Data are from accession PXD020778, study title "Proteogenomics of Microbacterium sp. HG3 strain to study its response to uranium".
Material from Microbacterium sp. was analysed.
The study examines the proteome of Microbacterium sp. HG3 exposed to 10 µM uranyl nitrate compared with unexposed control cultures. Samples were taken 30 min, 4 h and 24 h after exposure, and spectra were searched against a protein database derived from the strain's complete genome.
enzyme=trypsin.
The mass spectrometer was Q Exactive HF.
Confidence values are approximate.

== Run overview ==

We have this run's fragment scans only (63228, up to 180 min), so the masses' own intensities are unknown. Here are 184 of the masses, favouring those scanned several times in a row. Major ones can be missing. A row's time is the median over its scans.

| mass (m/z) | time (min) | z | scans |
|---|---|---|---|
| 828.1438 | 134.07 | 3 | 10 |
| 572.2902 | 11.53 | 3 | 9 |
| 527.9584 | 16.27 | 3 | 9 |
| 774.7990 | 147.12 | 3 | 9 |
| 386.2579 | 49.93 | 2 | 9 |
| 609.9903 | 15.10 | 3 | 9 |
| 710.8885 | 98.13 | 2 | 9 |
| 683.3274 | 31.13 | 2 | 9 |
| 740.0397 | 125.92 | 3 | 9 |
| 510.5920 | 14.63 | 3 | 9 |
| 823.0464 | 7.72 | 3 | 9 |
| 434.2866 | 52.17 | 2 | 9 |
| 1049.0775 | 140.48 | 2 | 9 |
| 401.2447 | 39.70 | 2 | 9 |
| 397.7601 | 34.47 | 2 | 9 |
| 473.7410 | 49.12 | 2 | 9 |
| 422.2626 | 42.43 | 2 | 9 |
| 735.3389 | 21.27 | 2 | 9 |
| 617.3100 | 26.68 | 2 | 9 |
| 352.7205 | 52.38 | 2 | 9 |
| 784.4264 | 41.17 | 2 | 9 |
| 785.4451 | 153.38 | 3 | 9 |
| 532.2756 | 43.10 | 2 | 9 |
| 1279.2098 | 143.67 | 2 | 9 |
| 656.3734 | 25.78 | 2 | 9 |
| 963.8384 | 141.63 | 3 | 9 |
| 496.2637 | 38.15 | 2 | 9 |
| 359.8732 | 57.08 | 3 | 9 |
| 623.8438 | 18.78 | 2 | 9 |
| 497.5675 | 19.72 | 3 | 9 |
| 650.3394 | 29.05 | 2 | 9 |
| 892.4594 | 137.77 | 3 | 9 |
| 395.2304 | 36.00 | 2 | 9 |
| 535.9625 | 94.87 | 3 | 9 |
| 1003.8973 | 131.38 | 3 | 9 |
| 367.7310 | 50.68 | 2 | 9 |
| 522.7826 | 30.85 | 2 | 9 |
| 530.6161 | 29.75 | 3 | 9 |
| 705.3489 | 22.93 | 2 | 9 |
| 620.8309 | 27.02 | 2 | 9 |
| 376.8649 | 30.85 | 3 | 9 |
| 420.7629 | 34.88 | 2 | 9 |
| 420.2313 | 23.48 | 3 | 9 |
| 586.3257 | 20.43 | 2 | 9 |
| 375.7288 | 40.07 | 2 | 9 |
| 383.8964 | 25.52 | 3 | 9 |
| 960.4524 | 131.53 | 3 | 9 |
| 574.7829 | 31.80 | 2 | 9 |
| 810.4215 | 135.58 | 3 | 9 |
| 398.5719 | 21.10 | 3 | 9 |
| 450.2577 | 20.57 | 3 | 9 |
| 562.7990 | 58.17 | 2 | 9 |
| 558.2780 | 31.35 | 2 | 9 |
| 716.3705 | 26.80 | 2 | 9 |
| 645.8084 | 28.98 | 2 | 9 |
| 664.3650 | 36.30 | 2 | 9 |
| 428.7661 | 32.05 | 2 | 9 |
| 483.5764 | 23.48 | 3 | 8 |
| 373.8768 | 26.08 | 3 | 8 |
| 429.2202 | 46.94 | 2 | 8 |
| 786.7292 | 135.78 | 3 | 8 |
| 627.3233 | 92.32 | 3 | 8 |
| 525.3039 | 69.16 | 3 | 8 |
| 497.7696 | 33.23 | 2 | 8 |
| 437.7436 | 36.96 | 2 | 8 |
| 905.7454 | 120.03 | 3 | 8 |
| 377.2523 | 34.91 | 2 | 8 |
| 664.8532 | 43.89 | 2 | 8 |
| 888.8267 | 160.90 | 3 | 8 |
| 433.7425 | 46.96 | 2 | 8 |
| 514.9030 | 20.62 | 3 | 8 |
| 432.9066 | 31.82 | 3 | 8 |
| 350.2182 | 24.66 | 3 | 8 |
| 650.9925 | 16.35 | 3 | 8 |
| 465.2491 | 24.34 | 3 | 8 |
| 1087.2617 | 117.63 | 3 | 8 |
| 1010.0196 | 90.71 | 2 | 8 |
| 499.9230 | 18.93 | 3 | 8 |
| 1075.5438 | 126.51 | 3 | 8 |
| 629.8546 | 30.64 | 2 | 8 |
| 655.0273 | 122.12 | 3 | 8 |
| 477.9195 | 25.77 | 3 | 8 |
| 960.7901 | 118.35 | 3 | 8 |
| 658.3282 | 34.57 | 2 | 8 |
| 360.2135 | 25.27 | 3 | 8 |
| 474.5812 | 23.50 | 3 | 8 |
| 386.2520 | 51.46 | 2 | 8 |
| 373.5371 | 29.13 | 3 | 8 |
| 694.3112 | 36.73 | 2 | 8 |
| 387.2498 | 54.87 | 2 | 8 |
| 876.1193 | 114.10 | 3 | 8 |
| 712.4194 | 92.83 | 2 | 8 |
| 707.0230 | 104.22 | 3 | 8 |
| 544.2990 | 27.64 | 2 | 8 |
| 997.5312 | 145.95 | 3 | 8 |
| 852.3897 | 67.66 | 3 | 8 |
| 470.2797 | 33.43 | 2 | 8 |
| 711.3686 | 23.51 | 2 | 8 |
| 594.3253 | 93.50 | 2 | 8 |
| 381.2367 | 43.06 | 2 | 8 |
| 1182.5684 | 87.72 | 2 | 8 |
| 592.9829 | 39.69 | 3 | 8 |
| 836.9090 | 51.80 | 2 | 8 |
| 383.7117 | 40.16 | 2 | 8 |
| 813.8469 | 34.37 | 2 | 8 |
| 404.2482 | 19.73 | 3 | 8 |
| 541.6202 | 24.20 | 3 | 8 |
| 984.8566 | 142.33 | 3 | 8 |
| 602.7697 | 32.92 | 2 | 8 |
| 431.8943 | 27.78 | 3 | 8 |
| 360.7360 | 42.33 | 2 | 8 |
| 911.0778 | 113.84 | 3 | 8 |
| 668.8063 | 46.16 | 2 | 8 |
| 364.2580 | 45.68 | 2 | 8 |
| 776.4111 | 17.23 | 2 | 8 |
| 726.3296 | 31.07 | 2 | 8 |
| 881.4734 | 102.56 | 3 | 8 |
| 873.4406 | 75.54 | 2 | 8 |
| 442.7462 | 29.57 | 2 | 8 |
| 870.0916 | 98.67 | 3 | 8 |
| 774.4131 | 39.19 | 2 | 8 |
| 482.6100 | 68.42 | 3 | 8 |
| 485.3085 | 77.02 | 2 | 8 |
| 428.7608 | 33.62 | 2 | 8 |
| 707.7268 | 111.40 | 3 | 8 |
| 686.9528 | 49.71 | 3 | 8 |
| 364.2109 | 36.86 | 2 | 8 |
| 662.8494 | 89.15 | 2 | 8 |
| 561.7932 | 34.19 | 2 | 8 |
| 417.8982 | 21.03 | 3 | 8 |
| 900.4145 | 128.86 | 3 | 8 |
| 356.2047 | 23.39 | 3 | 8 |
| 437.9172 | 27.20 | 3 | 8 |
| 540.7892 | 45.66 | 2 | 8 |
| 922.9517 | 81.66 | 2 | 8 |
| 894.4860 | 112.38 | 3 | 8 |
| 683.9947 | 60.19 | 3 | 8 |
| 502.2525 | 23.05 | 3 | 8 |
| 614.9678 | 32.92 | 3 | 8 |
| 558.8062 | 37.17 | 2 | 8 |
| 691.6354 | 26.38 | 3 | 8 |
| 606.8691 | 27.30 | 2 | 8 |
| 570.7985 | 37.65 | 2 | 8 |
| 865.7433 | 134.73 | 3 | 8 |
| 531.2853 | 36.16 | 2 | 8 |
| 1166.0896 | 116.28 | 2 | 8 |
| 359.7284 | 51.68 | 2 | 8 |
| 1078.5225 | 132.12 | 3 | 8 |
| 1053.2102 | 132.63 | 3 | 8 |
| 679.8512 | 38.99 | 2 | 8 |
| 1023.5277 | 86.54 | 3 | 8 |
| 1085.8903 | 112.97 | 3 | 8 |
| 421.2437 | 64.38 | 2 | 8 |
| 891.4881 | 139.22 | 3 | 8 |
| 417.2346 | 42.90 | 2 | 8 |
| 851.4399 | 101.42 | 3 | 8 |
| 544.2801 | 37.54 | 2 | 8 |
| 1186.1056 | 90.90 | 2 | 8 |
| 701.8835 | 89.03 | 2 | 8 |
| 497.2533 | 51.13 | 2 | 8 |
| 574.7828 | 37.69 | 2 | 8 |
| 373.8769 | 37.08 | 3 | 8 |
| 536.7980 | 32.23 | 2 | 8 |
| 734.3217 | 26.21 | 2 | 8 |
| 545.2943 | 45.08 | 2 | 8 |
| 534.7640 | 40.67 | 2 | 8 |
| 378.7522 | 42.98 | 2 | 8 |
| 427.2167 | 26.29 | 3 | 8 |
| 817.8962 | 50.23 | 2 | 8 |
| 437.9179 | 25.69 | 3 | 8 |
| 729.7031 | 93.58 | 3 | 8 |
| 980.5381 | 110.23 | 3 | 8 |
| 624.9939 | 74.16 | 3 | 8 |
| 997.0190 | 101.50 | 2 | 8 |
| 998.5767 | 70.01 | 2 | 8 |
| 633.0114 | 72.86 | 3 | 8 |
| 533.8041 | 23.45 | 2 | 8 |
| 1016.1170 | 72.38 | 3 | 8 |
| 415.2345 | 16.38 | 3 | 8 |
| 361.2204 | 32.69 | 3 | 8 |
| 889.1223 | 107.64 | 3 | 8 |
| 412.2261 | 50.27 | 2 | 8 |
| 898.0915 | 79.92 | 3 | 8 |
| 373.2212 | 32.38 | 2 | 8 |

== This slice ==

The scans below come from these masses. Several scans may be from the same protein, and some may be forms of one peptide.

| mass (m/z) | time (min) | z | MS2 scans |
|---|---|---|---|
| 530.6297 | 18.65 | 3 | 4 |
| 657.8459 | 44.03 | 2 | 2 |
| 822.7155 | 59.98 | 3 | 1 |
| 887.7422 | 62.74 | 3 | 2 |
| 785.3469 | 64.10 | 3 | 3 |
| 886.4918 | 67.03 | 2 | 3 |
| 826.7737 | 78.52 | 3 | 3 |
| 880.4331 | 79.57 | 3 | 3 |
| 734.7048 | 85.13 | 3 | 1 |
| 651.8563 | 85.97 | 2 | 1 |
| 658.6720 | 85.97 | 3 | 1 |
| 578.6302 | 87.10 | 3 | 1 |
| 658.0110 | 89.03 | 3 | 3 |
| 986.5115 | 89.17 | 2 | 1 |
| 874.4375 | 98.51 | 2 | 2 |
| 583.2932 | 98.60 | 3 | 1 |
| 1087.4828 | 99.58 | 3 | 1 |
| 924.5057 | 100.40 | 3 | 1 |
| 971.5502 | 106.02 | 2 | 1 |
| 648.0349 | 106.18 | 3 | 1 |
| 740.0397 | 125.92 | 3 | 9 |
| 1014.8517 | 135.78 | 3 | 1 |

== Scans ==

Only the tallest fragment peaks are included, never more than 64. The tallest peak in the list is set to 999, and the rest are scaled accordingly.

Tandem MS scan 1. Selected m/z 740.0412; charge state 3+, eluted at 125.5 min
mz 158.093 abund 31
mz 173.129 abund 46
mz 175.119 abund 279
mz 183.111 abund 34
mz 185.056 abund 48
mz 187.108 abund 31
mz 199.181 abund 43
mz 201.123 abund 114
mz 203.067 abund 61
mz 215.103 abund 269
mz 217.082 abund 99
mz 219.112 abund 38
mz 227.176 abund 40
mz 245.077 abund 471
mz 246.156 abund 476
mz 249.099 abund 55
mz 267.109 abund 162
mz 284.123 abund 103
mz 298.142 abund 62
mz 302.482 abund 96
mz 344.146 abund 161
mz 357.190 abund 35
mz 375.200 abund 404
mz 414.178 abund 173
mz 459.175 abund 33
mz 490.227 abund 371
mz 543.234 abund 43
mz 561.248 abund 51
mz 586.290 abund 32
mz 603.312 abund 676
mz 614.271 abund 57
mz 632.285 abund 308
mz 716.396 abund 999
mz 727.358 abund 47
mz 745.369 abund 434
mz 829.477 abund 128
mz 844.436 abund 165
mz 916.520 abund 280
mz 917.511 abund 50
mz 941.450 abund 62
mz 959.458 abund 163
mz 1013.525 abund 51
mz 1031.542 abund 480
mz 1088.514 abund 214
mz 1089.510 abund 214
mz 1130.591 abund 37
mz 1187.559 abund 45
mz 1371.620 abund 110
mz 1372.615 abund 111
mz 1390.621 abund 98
Fragment annotation: y1-NH3 at 158.093 | internal SI-CO at 173.129 | y1 at 175.119 | internal DS-H2O at 185.056 | internal VD-CO at 187.108 | internal IL-CO at 199.181 | internal SI at 201.123 | internal DS at 203.067 | internal VD at 215.103 | internal DE-CO at 217.082 | internal FA at 219.112 | internal IL at 227.176 | internal DE at 245.077 | y2 at 246.156 | b2-H2O at 249.099 | b2 at 267.109 | internal VDE at 344.146 | y3-H2O at 357.190 | y3 at 375.200 | b3 at 414.178 | internal DEVD at 459.175 | y4 at 490.227 | b4-H2O at 543.234 | b4 at 561.248 | y5-NH3 at 586.290 | y5 at 603.312 | b5-H2O at 614.271 | b5 at 632.285 | y6 at 716.396 | b6-H2O at 727.358 | b6 at 745.369 | y7 at 829.477 | b7 at 844.436 | y8 at 916.520 | b8-H2O at 941.450 | b8 at 959.458 | y9-H2O at 1013.525 | y9 at 1031.542 | b9 at 1088.514 | b9 13C at 1089.510 | b12-H2O at 1371.620 | b12-H2O 13C at 1372.615
Proposed sequence: EHFFAIVDEVDSILIDEAR
P(correct): 99%
Close rivals: n/a

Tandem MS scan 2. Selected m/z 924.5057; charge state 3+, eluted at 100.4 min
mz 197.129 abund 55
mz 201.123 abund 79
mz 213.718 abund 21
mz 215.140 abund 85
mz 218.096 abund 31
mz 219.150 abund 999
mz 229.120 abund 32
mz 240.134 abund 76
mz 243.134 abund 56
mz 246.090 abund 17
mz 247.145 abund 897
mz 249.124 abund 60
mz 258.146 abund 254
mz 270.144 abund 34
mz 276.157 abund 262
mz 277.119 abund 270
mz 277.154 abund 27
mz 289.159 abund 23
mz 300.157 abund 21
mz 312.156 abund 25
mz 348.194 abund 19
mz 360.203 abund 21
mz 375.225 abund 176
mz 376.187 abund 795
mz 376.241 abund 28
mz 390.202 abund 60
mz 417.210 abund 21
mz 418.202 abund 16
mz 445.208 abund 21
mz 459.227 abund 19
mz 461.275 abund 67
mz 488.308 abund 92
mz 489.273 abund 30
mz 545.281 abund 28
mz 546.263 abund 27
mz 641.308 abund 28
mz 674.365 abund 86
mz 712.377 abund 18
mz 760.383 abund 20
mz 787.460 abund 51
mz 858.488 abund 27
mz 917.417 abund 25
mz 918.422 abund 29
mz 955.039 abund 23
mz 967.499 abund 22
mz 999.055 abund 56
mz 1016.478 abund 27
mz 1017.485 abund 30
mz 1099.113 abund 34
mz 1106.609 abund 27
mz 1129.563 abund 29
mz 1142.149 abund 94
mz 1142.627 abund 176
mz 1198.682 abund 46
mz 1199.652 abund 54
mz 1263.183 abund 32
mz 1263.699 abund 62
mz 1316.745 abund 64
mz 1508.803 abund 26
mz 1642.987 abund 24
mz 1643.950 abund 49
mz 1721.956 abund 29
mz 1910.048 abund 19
Fragment annotation: internal LT-H2O at 197.129 | internal IS at 201.123 | internal LT at 215.140 | a2 at 219.150 | internal VE at 229.120 | internal EI at 243.134 | b2 at 247.145 | internal TF at 249.124 | y2-H2O at 258.146 | y2 at 276.157 | internal FE at 277.119 | internal EGL at 300.157 | a3 at 348.194 | y3 at 375.225 | b3 at 376.187 | internal FEI at 390.202 | a4 at 461.275 | y4 at 488.308 | b4 at 489.273 | y6 at 674.365 | y7 at 787.460 | y8 at 858.488 | y17^2 at 955.039 | y10 at 1106.609 | b10 at 1129.563 | y22^2 at 1198.682 | y23^2 at 1263.183 | y12 at 1316.745
Proposed sequence: VFEISTVSHEGLRPLTFALGELVEK
P(correct): 99%
Close rivals: n/a

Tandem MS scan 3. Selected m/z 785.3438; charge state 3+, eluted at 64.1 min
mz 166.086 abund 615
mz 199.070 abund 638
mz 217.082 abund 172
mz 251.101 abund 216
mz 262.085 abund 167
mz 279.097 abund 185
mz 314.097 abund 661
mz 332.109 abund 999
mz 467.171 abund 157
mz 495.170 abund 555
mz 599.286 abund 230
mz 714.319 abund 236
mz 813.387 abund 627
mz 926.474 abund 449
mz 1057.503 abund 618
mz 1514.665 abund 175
Fragment annotation: b2-H2O at 199.070 | b2 at 217.082 | internal DY-CO at 251.101 | internal M(ox)N at 262.085 | internal DY at 279.097 | b3-H2O at 314.097 | b3 at 332.109 | b4 at 495.170 | y5 at 599.286 | y6 at 714.319 | y7 at 813.387 | y8 at 926.474 | y9 at 1057.503 | y13 at 1514.665
Proposed sequence: DTDYVVM(ox)NDEVMIVDEHTGR
P(correct): 90%
Close rivals: n/a

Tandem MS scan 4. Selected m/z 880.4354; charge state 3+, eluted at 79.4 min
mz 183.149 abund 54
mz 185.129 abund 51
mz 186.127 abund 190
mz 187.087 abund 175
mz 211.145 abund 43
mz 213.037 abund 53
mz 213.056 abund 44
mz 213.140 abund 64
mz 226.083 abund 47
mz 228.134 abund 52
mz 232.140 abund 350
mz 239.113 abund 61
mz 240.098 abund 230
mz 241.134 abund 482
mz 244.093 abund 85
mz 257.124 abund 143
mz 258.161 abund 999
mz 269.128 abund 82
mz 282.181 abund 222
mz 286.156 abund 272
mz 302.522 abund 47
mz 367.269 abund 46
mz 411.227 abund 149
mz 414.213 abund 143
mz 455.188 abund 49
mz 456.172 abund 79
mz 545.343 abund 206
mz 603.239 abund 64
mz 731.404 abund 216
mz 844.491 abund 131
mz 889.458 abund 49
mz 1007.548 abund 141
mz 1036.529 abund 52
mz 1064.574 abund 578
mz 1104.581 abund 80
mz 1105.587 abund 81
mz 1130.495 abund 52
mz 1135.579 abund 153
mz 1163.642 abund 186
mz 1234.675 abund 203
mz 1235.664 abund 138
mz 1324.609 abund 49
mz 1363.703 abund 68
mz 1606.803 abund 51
Fragment annotation: internal LA at 185.129 | internal NE-H2O at 226.083 | internal VQ at 228.134 | internal NE at 244.093 | internal QQ at 257.124 | a2 at 258.161 | b2 at 286.156 | b3 at 414.213 | y4 at 545.343 | y6 at 731.404 | y7 at 844.491 | y8 at 1007.548 | y9 at 1064.574 | b9-NH3 at 1130.495 | y10 at 1163.642 | y11 at 1234.675 | y12 at 1363.703 | y14 at 1606.803
Proposed sequence: WVQQTDFQNEEAVGYLADRLEK
P(correct): 90%
Close rivals: n/a

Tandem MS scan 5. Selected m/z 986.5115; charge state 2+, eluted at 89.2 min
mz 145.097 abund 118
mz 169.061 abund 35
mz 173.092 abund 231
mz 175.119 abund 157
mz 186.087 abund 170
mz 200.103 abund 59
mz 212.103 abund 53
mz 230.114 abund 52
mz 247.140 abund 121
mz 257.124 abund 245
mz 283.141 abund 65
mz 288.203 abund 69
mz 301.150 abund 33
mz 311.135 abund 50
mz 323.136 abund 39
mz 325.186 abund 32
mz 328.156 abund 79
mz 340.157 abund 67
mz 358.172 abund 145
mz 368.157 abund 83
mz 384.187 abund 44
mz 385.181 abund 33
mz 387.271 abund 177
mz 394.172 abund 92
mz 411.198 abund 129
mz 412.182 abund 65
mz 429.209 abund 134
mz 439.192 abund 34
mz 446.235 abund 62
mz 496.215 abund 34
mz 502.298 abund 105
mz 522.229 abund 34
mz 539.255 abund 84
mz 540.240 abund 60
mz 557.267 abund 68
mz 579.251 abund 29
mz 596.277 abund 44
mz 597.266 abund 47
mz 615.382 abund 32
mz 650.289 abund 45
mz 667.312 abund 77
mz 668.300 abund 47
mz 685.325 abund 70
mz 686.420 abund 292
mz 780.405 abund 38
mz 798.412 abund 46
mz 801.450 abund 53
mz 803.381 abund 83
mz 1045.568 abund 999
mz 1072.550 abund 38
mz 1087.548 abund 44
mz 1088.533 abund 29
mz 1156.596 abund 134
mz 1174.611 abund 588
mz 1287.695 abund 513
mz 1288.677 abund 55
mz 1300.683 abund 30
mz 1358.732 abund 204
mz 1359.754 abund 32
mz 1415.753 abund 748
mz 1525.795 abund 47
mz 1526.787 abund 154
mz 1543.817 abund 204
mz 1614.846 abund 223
Fragment annotation: a2 at 145.097 | b2 at 173.092 | y1 at 175.119 | internal GQ at 186.087 | internal QA at 200.103 | b3-H2O at 212.103 | b3 at 230.114 | internal AGQ at 257.124 | y2 at 288.203 | b4 at 358.172 | internal GQAQ at 385.181 | y3 at 387.271 | b5-H2O at 411.198 | b5-NH3 at 412.182 | b5 at 429.209 | y4 at 502.298 | b6-H2O at 539.255 | b6-NH3 at 540.240 | b6 at 557.267 | b7-H2O at 596.277 | b7-NH3 at 597.266 | y5 at 615.382 | b8-H2O at 667.312 | b8-NH3 at 668.300 | b8 at 685.325 | y6 at 686.420 | b9-H2O at 780.405 | b9 at 798.412 | y7 at 801.450 | y9 at 1045.568 | y10-H2O at 1156.596 | y10 at 1174.611 | y11 at 1287.695 | y12 at 1358.732 | y13 at 1415.753 | y14-H2O at 1525.795 | y14-NH3 at 1526.787 | y14 at 1543.817 | y15 at 1614.846
Proposed sequence: TAGQAQGAIEPFDAIDVIR
P(correct): 99%
Close rivals: n/a

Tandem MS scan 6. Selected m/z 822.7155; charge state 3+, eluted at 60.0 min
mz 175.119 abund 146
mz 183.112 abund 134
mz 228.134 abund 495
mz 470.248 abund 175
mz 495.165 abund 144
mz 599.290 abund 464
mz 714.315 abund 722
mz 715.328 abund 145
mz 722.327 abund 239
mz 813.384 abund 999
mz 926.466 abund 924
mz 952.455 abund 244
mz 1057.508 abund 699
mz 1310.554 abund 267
Relative to scan 3, this peptide measures about 112.12 Da heavier. The peaks in common include that scan's y5, y6, y7, y8 and y9.
Fragment annotation: y1 at 175.119 | y4 at 470.248 | y5 at 599.290 | y6 at 714.315 | b6 at 722.327 | y7 at 813.384 | y8 at 926.466 | b8 at 952.455 | y9 at 1057.508 | b11 at 1310.554
Proposed sequence: KDTDYVVMNDEVMIVDEHTGR
P(correct): 99%
Close rivals: n/a

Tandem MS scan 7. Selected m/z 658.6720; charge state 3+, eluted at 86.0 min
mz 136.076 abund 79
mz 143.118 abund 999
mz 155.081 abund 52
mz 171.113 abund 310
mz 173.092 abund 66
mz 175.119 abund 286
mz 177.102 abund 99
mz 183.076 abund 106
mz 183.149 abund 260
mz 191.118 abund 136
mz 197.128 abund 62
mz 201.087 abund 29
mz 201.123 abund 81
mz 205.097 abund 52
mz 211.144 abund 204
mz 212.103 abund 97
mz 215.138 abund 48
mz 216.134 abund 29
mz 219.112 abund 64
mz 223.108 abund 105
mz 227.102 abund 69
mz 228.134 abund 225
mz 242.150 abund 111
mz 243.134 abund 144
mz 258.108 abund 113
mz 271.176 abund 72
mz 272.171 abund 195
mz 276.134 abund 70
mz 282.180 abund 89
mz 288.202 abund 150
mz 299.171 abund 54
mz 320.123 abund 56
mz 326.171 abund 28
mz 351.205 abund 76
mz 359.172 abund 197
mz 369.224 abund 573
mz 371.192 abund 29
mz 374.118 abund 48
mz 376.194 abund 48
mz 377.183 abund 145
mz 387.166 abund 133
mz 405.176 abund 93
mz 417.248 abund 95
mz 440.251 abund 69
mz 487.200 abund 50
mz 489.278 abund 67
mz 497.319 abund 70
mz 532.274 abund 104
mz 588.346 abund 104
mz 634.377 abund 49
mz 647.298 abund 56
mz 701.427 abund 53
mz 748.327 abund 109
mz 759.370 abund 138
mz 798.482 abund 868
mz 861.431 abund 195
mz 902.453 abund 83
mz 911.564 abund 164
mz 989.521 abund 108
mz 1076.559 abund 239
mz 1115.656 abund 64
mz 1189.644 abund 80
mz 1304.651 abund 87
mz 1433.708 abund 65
Fragment annotation: a2 at 143.118 | b2 at 171.113 | y1 at 175.119 | b3 at 228.134 | internal GAL at 242.150 | y2-NH3 at 271.176 | y2 at 288.202 | b4 at 299.171 | internal GALE at 371.192 | internal EED at 374.118 | y3 at 417.248 | internal LEED at 487.200 | y4 at 532.274 | y5 at 647.298 | y7 at 861.431 | y16^2 at 902.453 | y8 at 989.521 | y9 at 1076.559 | y10 at 1189.644 | y12 at 1433.708
Proposed sequence: AVGALEEDISKLTDDELR
P(correct): 99%
Close rivals: n/a
Likely also present: EAGFLPIVLSNR, 2+, precursor 658.37. Ions: b2 at 201.087 | b3 at 258.108 | y3 at 376.194 | b4 at 405.176 | y4 at 489.278 | y5 at 588.346 | y6 at 701.427 | y7 at 798.482 | y8 at 911.564 | y10 at 1115.656

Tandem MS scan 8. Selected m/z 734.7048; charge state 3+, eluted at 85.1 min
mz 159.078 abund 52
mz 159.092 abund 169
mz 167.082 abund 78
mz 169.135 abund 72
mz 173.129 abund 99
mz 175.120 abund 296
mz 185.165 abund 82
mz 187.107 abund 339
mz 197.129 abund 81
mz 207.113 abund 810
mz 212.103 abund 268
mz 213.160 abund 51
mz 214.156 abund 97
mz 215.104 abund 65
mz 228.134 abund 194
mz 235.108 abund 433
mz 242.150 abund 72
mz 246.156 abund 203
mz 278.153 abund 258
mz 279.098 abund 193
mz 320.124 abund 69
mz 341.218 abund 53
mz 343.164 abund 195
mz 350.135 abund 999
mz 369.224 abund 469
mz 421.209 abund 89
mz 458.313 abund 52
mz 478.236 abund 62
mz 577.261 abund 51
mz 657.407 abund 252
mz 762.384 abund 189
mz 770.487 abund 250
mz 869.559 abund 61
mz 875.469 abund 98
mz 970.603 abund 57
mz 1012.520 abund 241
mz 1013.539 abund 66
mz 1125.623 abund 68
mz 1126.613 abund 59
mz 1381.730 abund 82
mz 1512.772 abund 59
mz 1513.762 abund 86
Fragment annotation: internal DV-CO at 187.107 | a2 at 207.113 | internal QI-CO at 214.156 | internal DV at 215.104 | internal VQ at 228.134 | b2 at 235.108 | internal QI at 242.150 | y2 at 278.153 | internal YD at 279.098 | internal VQI at 341.218 | internal DVQ at 343.164 | b3 at 350.135 | y4 at 478.236 | b5 at 577.261 | y7 at 762.384 | y8 at 875.469 | y9 at 1012.520 | y10 at 1125.623 | y14 at 1381.730 | y15 at 1512.772
Proposed sequence: AYDVQIMGGAALHLGNIAEMK
P(correct): 99%
Close rivals: n/a

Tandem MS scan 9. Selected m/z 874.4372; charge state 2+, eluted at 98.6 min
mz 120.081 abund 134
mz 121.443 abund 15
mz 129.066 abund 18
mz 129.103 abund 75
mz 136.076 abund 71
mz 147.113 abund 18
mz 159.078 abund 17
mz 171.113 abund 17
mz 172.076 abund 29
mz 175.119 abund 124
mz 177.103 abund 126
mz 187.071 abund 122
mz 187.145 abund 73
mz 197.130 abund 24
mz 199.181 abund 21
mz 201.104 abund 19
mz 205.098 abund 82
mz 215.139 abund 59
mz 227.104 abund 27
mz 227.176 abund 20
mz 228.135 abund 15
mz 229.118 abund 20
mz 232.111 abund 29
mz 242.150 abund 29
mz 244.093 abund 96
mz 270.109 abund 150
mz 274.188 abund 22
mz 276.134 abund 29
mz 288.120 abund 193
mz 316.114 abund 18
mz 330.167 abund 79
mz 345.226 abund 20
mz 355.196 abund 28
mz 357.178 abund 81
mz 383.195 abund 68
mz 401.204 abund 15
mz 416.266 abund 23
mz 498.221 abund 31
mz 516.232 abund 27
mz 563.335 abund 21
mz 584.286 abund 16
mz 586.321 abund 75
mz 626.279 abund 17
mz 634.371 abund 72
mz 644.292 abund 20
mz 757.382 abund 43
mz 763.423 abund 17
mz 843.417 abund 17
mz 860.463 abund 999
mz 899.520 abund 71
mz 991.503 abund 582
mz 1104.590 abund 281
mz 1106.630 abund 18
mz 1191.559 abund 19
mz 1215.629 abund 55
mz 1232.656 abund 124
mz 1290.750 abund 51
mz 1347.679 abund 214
Fragment annotation: imm(F) at 120.081 | a2 at 159.078 | internal AV at 171.113 | y1 at 175.119 | b2 at 187.071 | internal TL-CO at 187.145 | internal TL-H2O at 197.130 | internal TL at 215.139 | internal PE at 227.104 | internal LD at 229.118 | internal QL at 242.150 | internal DQ at 244.093 | b3-H2O at 270.109 | y2 at 274.188 | b3 at 288.120 | internal TLD at 330.167 | y3 at 345.226 | internal LDQ at 357.178 | b4-H2O at 383.195 | b4 at 401.204 | y4 at 416.266 | b5-H2O at 498.221 | b5 at 516.232 | y5 at 563.335 | b6-H2O at 626.279 | y6 at 634.371 | b6 at 644.292 | b7 at 757.382 | y7 at 763.423 | y8 at 860.463 | y9 at 991.503 | y10 at 1104.590 | y11-NH3 at 1215.629 | y11 at 1232.656 | y12 at 1347.679
Proposed sequence: GETLDQLMPEAFAAVR
P(correct): 99%
Close rivals: n/a

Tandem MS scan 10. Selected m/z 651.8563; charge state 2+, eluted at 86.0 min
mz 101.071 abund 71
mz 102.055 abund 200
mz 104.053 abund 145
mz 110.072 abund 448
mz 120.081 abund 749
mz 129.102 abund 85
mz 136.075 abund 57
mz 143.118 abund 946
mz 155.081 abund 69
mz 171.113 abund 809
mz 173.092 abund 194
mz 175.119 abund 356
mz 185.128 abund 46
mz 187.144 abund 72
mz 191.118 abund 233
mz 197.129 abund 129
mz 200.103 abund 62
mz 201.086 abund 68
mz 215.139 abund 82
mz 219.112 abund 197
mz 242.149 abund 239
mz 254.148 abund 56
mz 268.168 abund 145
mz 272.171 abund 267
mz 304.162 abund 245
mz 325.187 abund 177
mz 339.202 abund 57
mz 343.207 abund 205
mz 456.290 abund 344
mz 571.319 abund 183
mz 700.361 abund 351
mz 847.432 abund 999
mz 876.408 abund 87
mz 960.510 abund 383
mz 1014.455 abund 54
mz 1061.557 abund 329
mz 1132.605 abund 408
Fragment annotation: imm(E) at 102.055 | imm(F) at 120.081 | a2 at 143.118 | internal AT-H2O at 155.081 | b2 at 171.113 | internal AT at 173.092 | y1 at 175.119 | internal LA at 185.128 | internal TL-CO at 187.144 | internal TL-H2O at 197.129 | internal TL at 215.139 | b3 at 242.149 | y2 at 272.171 | b4-H2O at 325.187 | y3 at 343.207 | y5 at 571.319 | y6 at 700.361 | b8 at 847.432 | b9 at 960.510 | y9 at 1061.557 | y10 at 1132.605
Proposed sequence: AVATLFEDLAPR
P(correct): 99%
Close rivals: n/a

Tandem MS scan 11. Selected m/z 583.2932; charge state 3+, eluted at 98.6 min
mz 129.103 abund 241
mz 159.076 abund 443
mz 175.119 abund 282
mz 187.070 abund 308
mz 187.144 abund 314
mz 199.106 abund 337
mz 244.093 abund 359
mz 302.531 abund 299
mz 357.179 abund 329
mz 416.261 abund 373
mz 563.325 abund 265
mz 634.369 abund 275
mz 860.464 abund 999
Same neutral mass as scan 9, at another charge and at about the same time. Recurring here: scan 9's b2, y1, y4, y5, y6 and y8.
Fragment annotation: a2 at 159.076 | y1 at 175.119 | b2 at 187.070 | internal DQ at 244.093 | internal LDQ at 357.179 | y4 at 416.261 | y5 at 563.325 | y6 at 634.369 | y8 at 860.464
Proposed sequence: GETLDQLMPEAFAAVR
P(correct): 90%
Close rivals: n/a

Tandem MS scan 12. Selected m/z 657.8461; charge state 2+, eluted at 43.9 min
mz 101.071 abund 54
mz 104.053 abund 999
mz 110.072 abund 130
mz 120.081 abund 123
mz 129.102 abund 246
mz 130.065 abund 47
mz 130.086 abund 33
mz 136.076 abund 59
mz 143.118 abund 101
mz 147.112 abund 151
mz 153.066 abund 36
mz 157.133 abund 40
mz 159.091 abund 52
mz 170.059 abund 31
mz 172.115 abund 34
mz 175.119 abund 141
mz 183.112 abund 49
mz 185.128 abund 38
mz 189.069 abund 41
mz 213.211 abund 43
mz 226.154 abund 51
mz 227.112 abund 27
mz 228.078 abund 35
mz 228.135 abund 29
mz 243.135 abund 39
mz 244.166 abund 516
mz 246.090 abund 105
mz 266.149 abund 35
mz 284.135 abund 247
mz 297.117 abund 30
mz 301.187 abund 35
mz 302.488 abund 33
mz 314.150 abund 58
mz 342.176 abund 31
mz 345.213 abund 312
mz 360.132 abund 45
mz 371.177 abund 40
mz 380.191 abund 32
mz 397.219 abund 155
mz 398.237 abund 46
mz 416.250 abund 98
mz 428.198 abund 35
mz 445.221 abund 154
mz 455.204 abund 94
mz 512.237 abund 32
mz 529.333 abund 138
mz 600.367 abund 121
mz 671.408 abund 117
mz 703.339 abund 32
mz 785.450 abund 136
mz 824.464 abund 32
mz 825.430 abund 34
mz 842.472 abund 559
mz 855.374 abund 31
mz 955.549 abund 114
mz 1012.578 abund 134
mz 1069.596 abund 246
Fragment annotation: imm(M) at 104.053 | y1-H2O at 129.102 | y1-NH3 at 130.086 | y1 at 147.112 | internal AL-CO at 157.133 | internal AL at 185.128 | internal GM at 189.069 | y2-H2O at 226.154 | b3-H2O at 228.078 | internal GGL at 228.135 | y2 at 244.166 | b3 at 246.090 | internal GLGN at 342.176 | y3 at 345.213 | b5 at 360.132 | y4-H2O at 398.237 | y4 at 416.250 | b6-H2O at 455.204 | y5 at 529.333 | y6 at 600.367 | y7 at 671.408 | y8 at 785.450 | y9-H2O at 824.464 | y9 at 842.472 | y10 at 955.549 | y11 at 1012.578 | y12 at 1069.596
Proposed sequence: GGMGGLGNAALATPK
P(correct): 99%
Close rivals: n/a

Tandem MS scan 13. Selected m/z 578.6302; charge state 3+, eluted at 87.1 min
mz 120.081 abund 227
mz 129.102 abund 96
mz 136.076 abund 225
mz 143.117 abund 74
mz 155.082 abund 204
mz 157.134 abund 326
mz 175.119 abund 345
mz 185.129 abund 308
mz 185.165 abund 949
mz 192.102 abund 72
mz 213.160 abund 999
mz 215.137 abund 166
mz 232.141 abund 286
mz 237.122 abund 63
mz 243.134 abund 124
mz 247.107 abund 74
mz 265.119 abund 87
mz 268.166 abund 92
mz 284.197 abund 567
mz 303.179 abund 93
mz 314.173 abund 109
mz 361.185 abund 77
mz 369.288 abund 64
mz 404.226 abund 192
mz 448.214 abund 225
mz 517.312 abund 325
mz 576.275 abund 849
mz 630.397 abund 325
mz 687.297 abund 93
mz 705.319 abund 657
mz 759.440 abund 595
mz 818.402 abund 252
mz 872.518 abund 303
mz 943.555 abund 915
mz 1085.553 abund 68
Fragment annotation: imm(Y) at 136.076 | y1 at 175.119 | y2 at 232.141 | a2 at 237.122 | b2-H2O at 247.107 | b2 at 265.119 | internal PGL at 268.166 | y3 at 361.185 | y4 at 448.214 | y6 at 576.275 | y7-H2O at 687.297 | y7 at 705.319 | y8 at 818.402 | y11 at 1085.553
Proposed sequence: YTVADVPGLIEGASEGR
P(correct): 99%
Close rivals: n/a
Likely also present: VLAIEILTGAR, 2+, precursor 578.36. Ions: b2 at 213.160 | b3 at 284.197 | y3 at 303.179 | y4 at 404.226 | y5 at 517.312 | y6 at 630.397 | y7 at 759.440 | y8 at 872.518 | y9 at 943.555

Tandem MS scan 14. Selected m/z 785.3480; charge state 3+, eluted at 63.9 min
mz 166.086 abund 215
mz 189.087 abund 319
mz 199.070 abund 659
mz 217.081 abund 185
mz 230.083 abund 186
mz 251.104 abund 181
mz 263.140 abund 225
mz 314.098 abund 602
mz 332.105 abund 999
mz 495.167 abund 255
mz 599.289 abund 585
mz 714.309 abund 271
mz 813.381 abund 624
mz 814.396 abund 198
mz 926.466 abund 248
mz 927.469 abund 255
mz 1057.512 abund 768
Same precursor as scan 3 and at about the same time. The peaks in common include scan 3's b2, b3, b4, y5, y6, y7, y8 and y9.
Fragment annotation: a2 at 189.087 | b2-H2O at 199.070 | b2 at 217.081 | internal YV at 263.140 | b3-H2O at 314.098 | b3 at 332.105 | b4 at 495.167 | y5 at 599.289 | y6 at 714.309 | y7 at 813.381 | y8 at 926.466 | y8 13C at 927.469 | y9 at 1057.512
Proposed sequence: DTDYVVM(ox)NDEVMIVDEHTGR
P(correct): 85%
Close rivals: n/a

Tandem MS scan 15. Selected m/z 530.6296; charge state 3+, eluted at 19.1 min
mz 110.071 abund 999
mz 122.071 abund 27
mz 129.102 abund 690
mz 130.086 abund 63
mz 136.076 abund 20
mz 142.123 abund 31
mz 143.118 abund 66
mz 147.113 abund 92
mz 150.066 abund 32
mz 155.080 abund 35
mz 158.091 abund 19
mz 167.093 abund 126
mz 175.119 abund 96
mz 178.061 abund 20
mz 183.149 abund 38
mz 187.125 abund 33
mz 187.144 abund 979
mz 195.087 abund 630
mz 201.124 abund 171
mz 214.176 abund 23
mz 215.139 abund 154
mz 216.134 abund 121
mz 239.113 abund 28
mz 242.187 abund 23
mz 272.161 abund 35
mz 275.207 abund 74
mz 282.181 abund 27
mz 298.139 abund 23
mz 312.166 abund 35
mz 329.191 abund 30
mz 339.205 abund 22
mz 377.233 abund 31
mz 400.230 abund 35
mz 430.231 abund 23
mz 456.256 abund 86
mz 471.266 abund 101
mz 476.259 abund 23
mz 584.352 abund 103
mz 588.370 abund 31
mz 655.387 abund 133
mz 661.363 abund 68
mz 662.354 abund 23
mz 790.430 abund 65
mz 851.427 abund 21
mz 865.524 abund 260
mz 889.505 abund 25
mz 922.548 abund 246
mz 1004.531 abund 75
Fragment annotation: y1-H2O at 129.102 | y1-NH3 at 130.086 | y1 at 147.113 | a2 at 187.144 | b2 at 215.139 | b3 at 272.161 | y2 at 275.207 | internal VSKD at 430.231 | y5 at 588.370 | y7 at 790.430 | y8 at 889.505 | y9 at 1004.531
Proposed sequence: TLGVSKDVSDAELKK
P(correct): 99%
Close rivals: n/a

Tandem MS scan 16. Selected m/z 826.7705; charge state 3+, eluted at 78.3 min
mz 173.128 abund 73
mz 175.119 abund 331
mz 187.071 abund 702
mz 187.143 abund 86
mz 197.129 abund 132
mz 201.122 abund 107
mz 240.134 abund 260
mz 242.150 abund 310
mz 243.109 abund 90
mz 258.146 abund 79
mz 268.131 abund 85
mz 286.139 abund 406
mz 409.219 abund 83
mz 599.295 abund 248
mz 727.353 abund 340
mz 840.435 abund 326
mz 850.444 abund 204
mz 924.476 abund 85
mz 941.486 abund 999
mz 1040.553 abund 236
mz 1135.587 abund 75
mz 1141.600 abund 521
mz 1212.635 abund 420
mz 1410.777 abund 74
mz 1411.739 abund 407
Fragment annotation: internal TV-CO at 173.128 | y1 at 175.119 | b2 at 187.071 | internal VP at 197.129 | internal TV at 201.122 | internal LQ at 242.150 | internal NQ at 243.109 | a3 at 258.146 | b3-H2O at 268.131 | b3 at 286.139 | y4 at 599.295 | y5 at 727.353 | y6 at 840.435 | b9 at 924.476 | y7 at 941.486 | y8 at 1040.553 | y9 at 1141.600 | y10 at 1212.635
Proposed sequence: EGVPVKAENQTLATVTLQNYFR
P(correct): 99%
Close rivals: n/a

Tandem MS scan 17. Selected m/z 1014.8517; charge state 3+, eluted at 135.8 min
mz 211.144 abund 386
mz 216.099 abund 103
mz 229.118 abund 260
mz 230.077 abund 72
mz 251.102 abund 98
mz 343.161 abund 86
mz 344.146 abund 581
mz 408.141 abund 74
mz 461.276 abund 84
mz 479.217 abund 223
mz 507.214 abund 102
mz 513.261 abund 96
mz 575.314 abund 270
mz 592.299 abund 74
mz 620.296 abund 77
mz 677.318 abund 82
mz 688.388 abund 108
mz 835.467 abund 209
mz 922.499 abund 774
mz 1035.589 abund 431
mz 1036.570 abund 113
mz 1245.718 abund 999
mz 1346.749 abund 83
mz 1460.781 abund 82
Fragment annotation: internal PL at 211.144 | internal NT at 216.099 | b2 at 229.118 | internal DN at 230.077 | internal IDN at 343.161 | b3 at 344.146 | internal EDY at 408.141 | y4 at 461.276 | a4 at 479.217 | b4 at 507.214 | y5 at 575.314 | a5 at 592.299 | b5 at 620.296 | b6 at 677.318 | y6 at 688.388 | y7 at 835.467 | y8 at 922.499 | y9 at 1035.589 | y11 at 1245.718 | y12 at 1346.749
Proposed sequence: VEDYLGIDNLYESANTPLISFLNNSIK
P(correct): 99%
Close rivals: n/a

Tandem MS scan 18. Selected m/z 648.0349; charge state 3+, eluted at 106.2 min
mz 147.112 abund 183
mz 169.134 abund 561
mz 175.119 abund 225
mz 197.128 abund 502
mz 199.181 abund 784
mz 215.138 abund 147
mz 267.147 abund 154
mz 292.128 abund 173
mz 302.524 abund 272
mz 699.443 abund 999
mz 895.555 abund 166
Fragment annotation: y1 at 147.112 | internal PV-CO at 169.134 | internal PV at 197.128 | y4-NH3^2 at 215.138 | b3 at 292.128 | y7 at 699.443 | y9 at 895.555
Proposed sequence: SGFLGETLELPVPVGTVVK
P(correct): 60%
Close rivals: n/a

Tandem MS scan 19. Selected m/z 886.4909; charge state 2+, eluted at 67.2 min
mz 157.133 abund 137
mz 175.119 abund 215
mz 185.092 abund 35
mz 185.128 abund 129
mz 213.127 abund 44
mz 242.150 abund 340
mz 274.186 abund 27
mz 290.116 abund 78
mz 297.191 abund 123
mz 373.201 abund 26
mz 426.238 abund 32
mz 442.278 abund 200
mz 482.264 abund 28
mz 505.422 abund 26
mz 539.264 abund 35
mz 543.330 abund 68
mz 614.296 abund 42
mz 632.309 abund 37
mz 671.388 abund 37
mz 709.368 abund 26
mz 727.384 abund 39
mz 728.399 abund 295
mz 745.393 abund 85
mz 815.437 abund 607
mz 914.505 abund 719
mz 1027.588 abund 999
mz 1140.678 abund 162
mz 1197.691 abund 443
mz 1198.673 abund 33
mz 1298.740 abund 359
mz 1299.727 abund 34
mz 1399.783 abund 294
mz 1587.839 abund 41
Fragment annotation: a2 at 157.133 | y1 at 175.119 | b2 at 185.128 | b3 at 242.150 | y2 at 274.186 | internal GMT at 290.116 | y4 at 442.278 | y5 at 543.330 | b7-H2O at 614.296 | b7 at 632.309 | y6 at 671.388 | b8-H2O at 727.384 | y7 at 728.399 | b8 at 745.393 | y8 at 815.437 | y9 at 914.505 | y10 at 1027.588 | y11 at 1140.678 | y12 at 1197.691 | y13 at 1298.740 | y14 at 1399.783 | y16 at 1587.839
Proposed sequence: ALGMTTGIIVSGQTPAVR
P(correct): 99%
Close rivals: n/a

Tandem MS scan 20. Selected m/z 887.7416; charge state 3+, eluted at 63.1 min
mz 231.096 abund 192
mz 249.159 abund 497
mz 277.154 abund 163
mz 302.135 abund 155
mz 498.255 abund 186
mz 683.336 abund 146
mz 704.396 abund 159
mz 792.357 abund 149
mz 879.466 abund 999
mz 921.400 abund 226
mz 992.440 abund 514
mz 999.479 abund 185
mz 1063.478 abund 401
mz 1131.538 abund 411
Fragment annotation: internal ET at 231.096 | a2 at 249.159 | b2 at 277.154 | internal TAE at 302.135 | y4 at 498.255 | y6 at 792.357 | y7 at 921.400 | y8 at 992.440 | y9-CH4SO at 999.479 | y9 at 1063.478
Proposed sequence: LYDKLSGMTGTAETEAAEFM(ox)STYK picked at isotope +1
P(correct): 90%
Close rivals: n/a

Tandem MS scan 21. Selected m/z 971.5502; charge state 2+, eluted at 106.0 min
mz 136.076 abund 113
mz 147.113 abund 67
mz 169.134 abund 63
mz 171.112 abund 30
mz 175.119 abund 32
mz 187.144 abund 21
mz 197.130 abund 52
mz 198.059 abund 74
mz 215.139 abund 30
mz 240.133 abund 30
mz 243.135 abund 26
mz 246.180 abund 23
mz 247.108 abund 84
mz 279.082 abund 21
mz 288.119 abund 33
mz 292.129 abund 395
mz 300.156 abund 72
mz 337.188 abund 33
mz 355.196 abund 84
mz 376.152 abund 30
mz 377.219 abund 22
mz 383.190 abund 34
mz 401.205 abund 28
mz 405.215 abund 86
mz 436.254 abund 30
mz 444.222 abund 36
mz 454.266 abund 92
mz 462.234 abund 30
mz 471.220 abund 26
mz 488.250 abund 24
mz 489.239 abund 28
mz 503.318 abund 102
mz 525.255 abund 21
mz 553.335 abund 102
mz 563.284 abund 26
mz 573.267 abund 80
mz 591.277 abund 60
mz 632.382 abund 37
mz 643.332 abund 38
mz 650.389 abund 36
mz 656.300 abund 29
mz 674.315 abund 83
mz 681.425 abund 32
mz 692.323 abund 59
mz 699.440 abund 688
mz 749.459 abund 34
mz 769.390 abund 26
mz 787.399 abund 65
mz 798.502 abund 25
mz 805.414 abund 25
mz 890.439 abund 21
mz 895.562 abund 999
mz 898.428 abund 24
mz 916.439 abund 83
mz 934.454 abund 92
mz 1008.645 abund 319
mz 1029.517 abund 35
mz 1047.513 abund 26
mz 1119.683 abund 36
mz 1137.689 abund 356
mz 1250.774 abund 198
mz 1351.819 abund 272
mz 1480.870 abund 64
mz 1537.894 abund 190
Fragment annotation: y1 at 147.113 | internal PV-CO at 169.134 | internal LG at 171.112 | internal TL-CO at 187.144 | internal PV at 197.130 | internal TL at 215.139 | internal LE at 243.135 | y2 at 246.180 | internal GET at 288.119 | b3 at 292.129 | internal LGE at 300.156 | internal PVGT at 355.196 | a4 at 377.219 | internal LGET at 401.205 | b4 at 405.215 | b5-H2O at 444.222 | internal PVGTV at 454.266 | b5 at 462.234 | y5 at 503.318 | internal PVGTVV at 553.335 | a6 at 563.284 | b6-H2O at 573.267 | b6 at 591.277 | b7-H2O at 674.315 | y7-H2O at 681.425 | b7 at 692.323 | y7 at 699.440 | b8-H2O at 787.399 | y8 at 798.502 | b8 at 805.414 | y9 at 895.562 | b9-H2O at 916.439 | b9 at 934.454 | y10 at 1008.645 | b10-H2O at 1029.517 | y11-H2O at 1119.683 | y11 at 1137.689 | y12 at 1250.774 | y13 at 1351.819 | y14 at 1480.870 | y15 at 1537.894
Proposed sequence: SGFLGETLELPVPVGTVVK
P(correct): 99%
Close rivals: n/a

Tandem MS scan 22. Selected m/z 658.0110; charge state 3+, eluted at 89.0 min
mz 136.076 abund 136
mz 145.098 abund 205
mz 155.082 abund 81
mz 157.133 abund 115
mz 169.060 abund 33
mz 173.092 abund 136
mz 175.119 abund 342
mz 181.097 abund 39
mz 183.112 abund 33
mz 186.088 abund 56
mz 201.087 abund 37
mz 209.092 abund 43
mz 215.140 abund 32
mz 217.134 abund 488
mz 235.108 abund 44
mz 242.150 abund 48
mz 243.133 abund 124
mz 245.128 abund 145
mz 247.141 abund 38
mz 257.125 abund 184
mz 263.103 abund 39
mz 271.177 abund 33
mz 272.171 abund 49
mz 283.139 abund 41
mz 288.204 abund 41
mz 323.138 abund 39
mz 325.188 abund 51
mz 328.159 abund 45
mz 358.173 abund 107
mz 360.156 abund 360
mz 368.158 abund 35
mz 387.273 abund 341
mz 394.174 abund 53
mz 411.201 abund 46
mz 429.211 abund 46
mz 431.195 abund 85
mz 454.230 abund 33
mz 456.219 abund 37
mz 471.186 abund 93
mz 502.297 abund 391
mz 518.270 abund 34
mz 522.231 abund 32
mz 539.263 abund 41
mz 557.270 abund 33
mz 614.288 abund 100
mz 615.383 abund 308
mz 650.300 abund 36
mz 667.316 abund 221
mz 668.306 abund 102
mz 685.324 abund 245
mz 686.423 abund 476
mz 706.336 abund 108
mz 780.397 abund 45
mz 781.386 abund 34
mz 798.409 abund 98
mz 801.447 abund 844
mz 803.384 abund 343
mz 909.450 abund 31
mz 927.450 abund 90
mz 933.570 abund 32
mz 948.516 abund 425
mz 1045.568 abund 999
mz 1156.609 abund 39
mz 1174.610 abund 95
Same neutral mass as scan 5, at another charge and at about the same time. Shared peaks include that scan's y2, y3, y4, y5, y6, y7, y9 and y10.
Fragment annotation: a2 at 145.098 | b2-H2O at 155.082 | b2 at 173.092 | y1 at 175.119 | internal GQ at 186.088 | internal IE-CO at 215.140 | internal PF-CO at 217.134 | internal FD-CO at 235.108 | internal GAI at 242.150 | internal IE at 243.133 | internal PF at 245.128 | internal AGQ at 257.125 | internal FD at 263.103 | y2-NH3 at 271.177 | y2 at 288.204 | internal QAQ at 328.159 | b4 at 358.173 | internal PFD at 360.156 | y3 at 387.273 | b5-H2O at 411.201 | b5 at 429.211 | internal PFDA at 431.195 | y4 at 502.297 | b6-H2O at 539.263 | b6 at 557.270 | b7 at 614.288 | y5 at 615.383 | b8-H2O at 667.316 | b8-NH3 at 668.306 | b8 at 685.324 | y6 at 686.423 | b9-H2O at 780.397 | b9-NH3 at 781.386 | b9 at 798.409 | y7 at 801.447 | b10-H2O at 909.450 | b10 at 927.450 | y8 at 948.516 | y9 at 1045.568 | y10-H2O at 1156.609 | y10 at 1174.610
Proposed sequence: TAGQAQGAIEPFDAIDVIR
P(correct): 99%
Close rivals: n/a

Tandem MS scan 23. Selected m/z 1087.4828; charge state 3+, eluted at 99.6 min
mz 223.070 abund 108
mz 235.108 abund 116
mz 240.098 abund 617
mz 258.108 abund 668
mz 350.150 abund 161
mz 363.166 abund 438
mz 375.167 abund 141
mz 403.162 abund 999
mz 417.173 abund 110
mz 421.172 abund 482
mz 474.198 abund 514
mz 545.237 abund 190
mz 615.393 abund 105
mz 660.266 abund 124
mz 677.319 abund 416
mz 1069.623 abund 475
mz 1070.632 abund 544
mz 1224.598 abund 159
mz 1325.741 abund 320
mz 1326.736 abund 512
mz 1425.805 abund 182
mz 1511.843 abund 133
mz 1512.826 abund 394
Fragment annotation: internal YA at 235.108 | b2-H2O at 240.098 | b2 at 258.108 | b3-H2O at 403.162 | b3 at 421.172 | b4-H2O at 474.198 | b5-H2O at 545.237 | b6-H2O at 660.266 | y5 at 677.319 | y9 at 1224.598
Proposed sequence: EQYAADITYGTNNEFGFDYLRDNMAWR
P(correct): 60%
Close rivals: n/a
Likely also present: AQYWLSVGAQPTEQVAAILK, 2+, precursor 1087.09. Ions: b3 at 363.166 | y10 at 1069.623 | y13 at 1325.741 | y15 at 1511.843

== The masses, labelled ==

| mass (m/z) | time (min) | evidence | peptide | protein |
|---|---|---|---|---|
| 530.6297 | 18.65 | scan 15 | TLGVSKDVSDAELKK | - |
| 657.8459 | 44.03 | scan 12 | GGMGGLGNAALATPK | obgE |
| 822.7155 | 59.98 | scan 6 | KDTDYVVMNDEVMIVDEHTGR | secA |
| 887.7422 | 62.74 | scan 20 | LYDKLSGMTGTAETEAAEFM(ox)STYK picked at isotope +1 | a variant or close relative of secA |
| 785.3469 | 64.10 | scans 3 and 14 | DTDYVVM(ox)NDEVMIVDEHTGR | secA |
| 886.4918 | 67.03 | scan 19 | ALGMTTGIIVSGQTPAVR | secA |
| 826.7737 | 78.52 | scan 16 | EGVPVKAENQTLATVTLQNYFR | secA |
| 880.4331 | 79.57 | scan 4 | WVQQTDFQNEEAVGYLADRLEK | obgE |
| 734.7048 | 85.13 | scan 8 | AYDVQIMGGAALHLGNIAEMK | secA |
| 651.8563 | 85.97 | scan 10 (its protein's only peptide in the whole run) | AVATLFEDLAPR | DUF3830 family protein (A0AAD3X1G0) (rests on one peptide) |
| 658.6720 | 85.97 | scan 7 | AVGALEEDISKLTDDELR | secA |
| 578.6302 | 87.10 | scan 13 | YTVADVPGLIEGASEGR | obgE |
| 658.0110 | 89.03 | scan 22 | TAGQAQGAIEPFDAIDVIR | - |
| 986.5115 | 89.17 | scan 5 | TAGQAQGAIEPFDAIDVIR | - |
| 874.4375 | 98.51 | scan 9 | GETLDQLMPEAFAAVR | secA |
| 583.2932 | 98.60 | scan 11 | GETLDQLMPEAFAAVR | secA |
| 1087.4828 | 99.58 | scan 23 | EQYAADITYGTNNEFGFDYLRDNMAWR (uncertain) | secA, if the peptide is right |
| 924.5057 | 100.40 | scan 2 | VFEISTVSHEGLRPLTFALGELVEK | obgE |
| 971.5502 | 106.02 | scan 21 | SGFLGETLELPVPVGTVVK | obgE |
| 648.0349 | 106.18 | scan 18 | SGFLGETLELPVPVGTVVK (uncertain) | obgE, if the peptide is right |
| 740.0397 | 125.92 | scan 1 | EHFFAIVDEVDSILIDEAR | secA |
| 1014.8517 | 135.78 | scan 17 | VEDYLGIDNLYESANTPLISFLNNSIK | secA |

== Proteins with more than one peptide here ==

- Scans 1, 3, 6, 7, 8, 9, 11, 14, 16, 17, 19 and 20: 10 peptides of Protein translocase subunit SecA (secA, A0AAJ5V9M0, Microbacterium maritypicum) or of its close relatives. Scan 23 may belong here too.
- Scans 2, 4, 12, 13 and 21: 5 peptides of GTPase Obg (obgE, A0AAJ5VDY9, Microbacterium maritypicum). These scans cover residues 80-98, 120-134, 208-224, 313-337 and 385-406 of its 499 residues. Scan 18 may belong here too.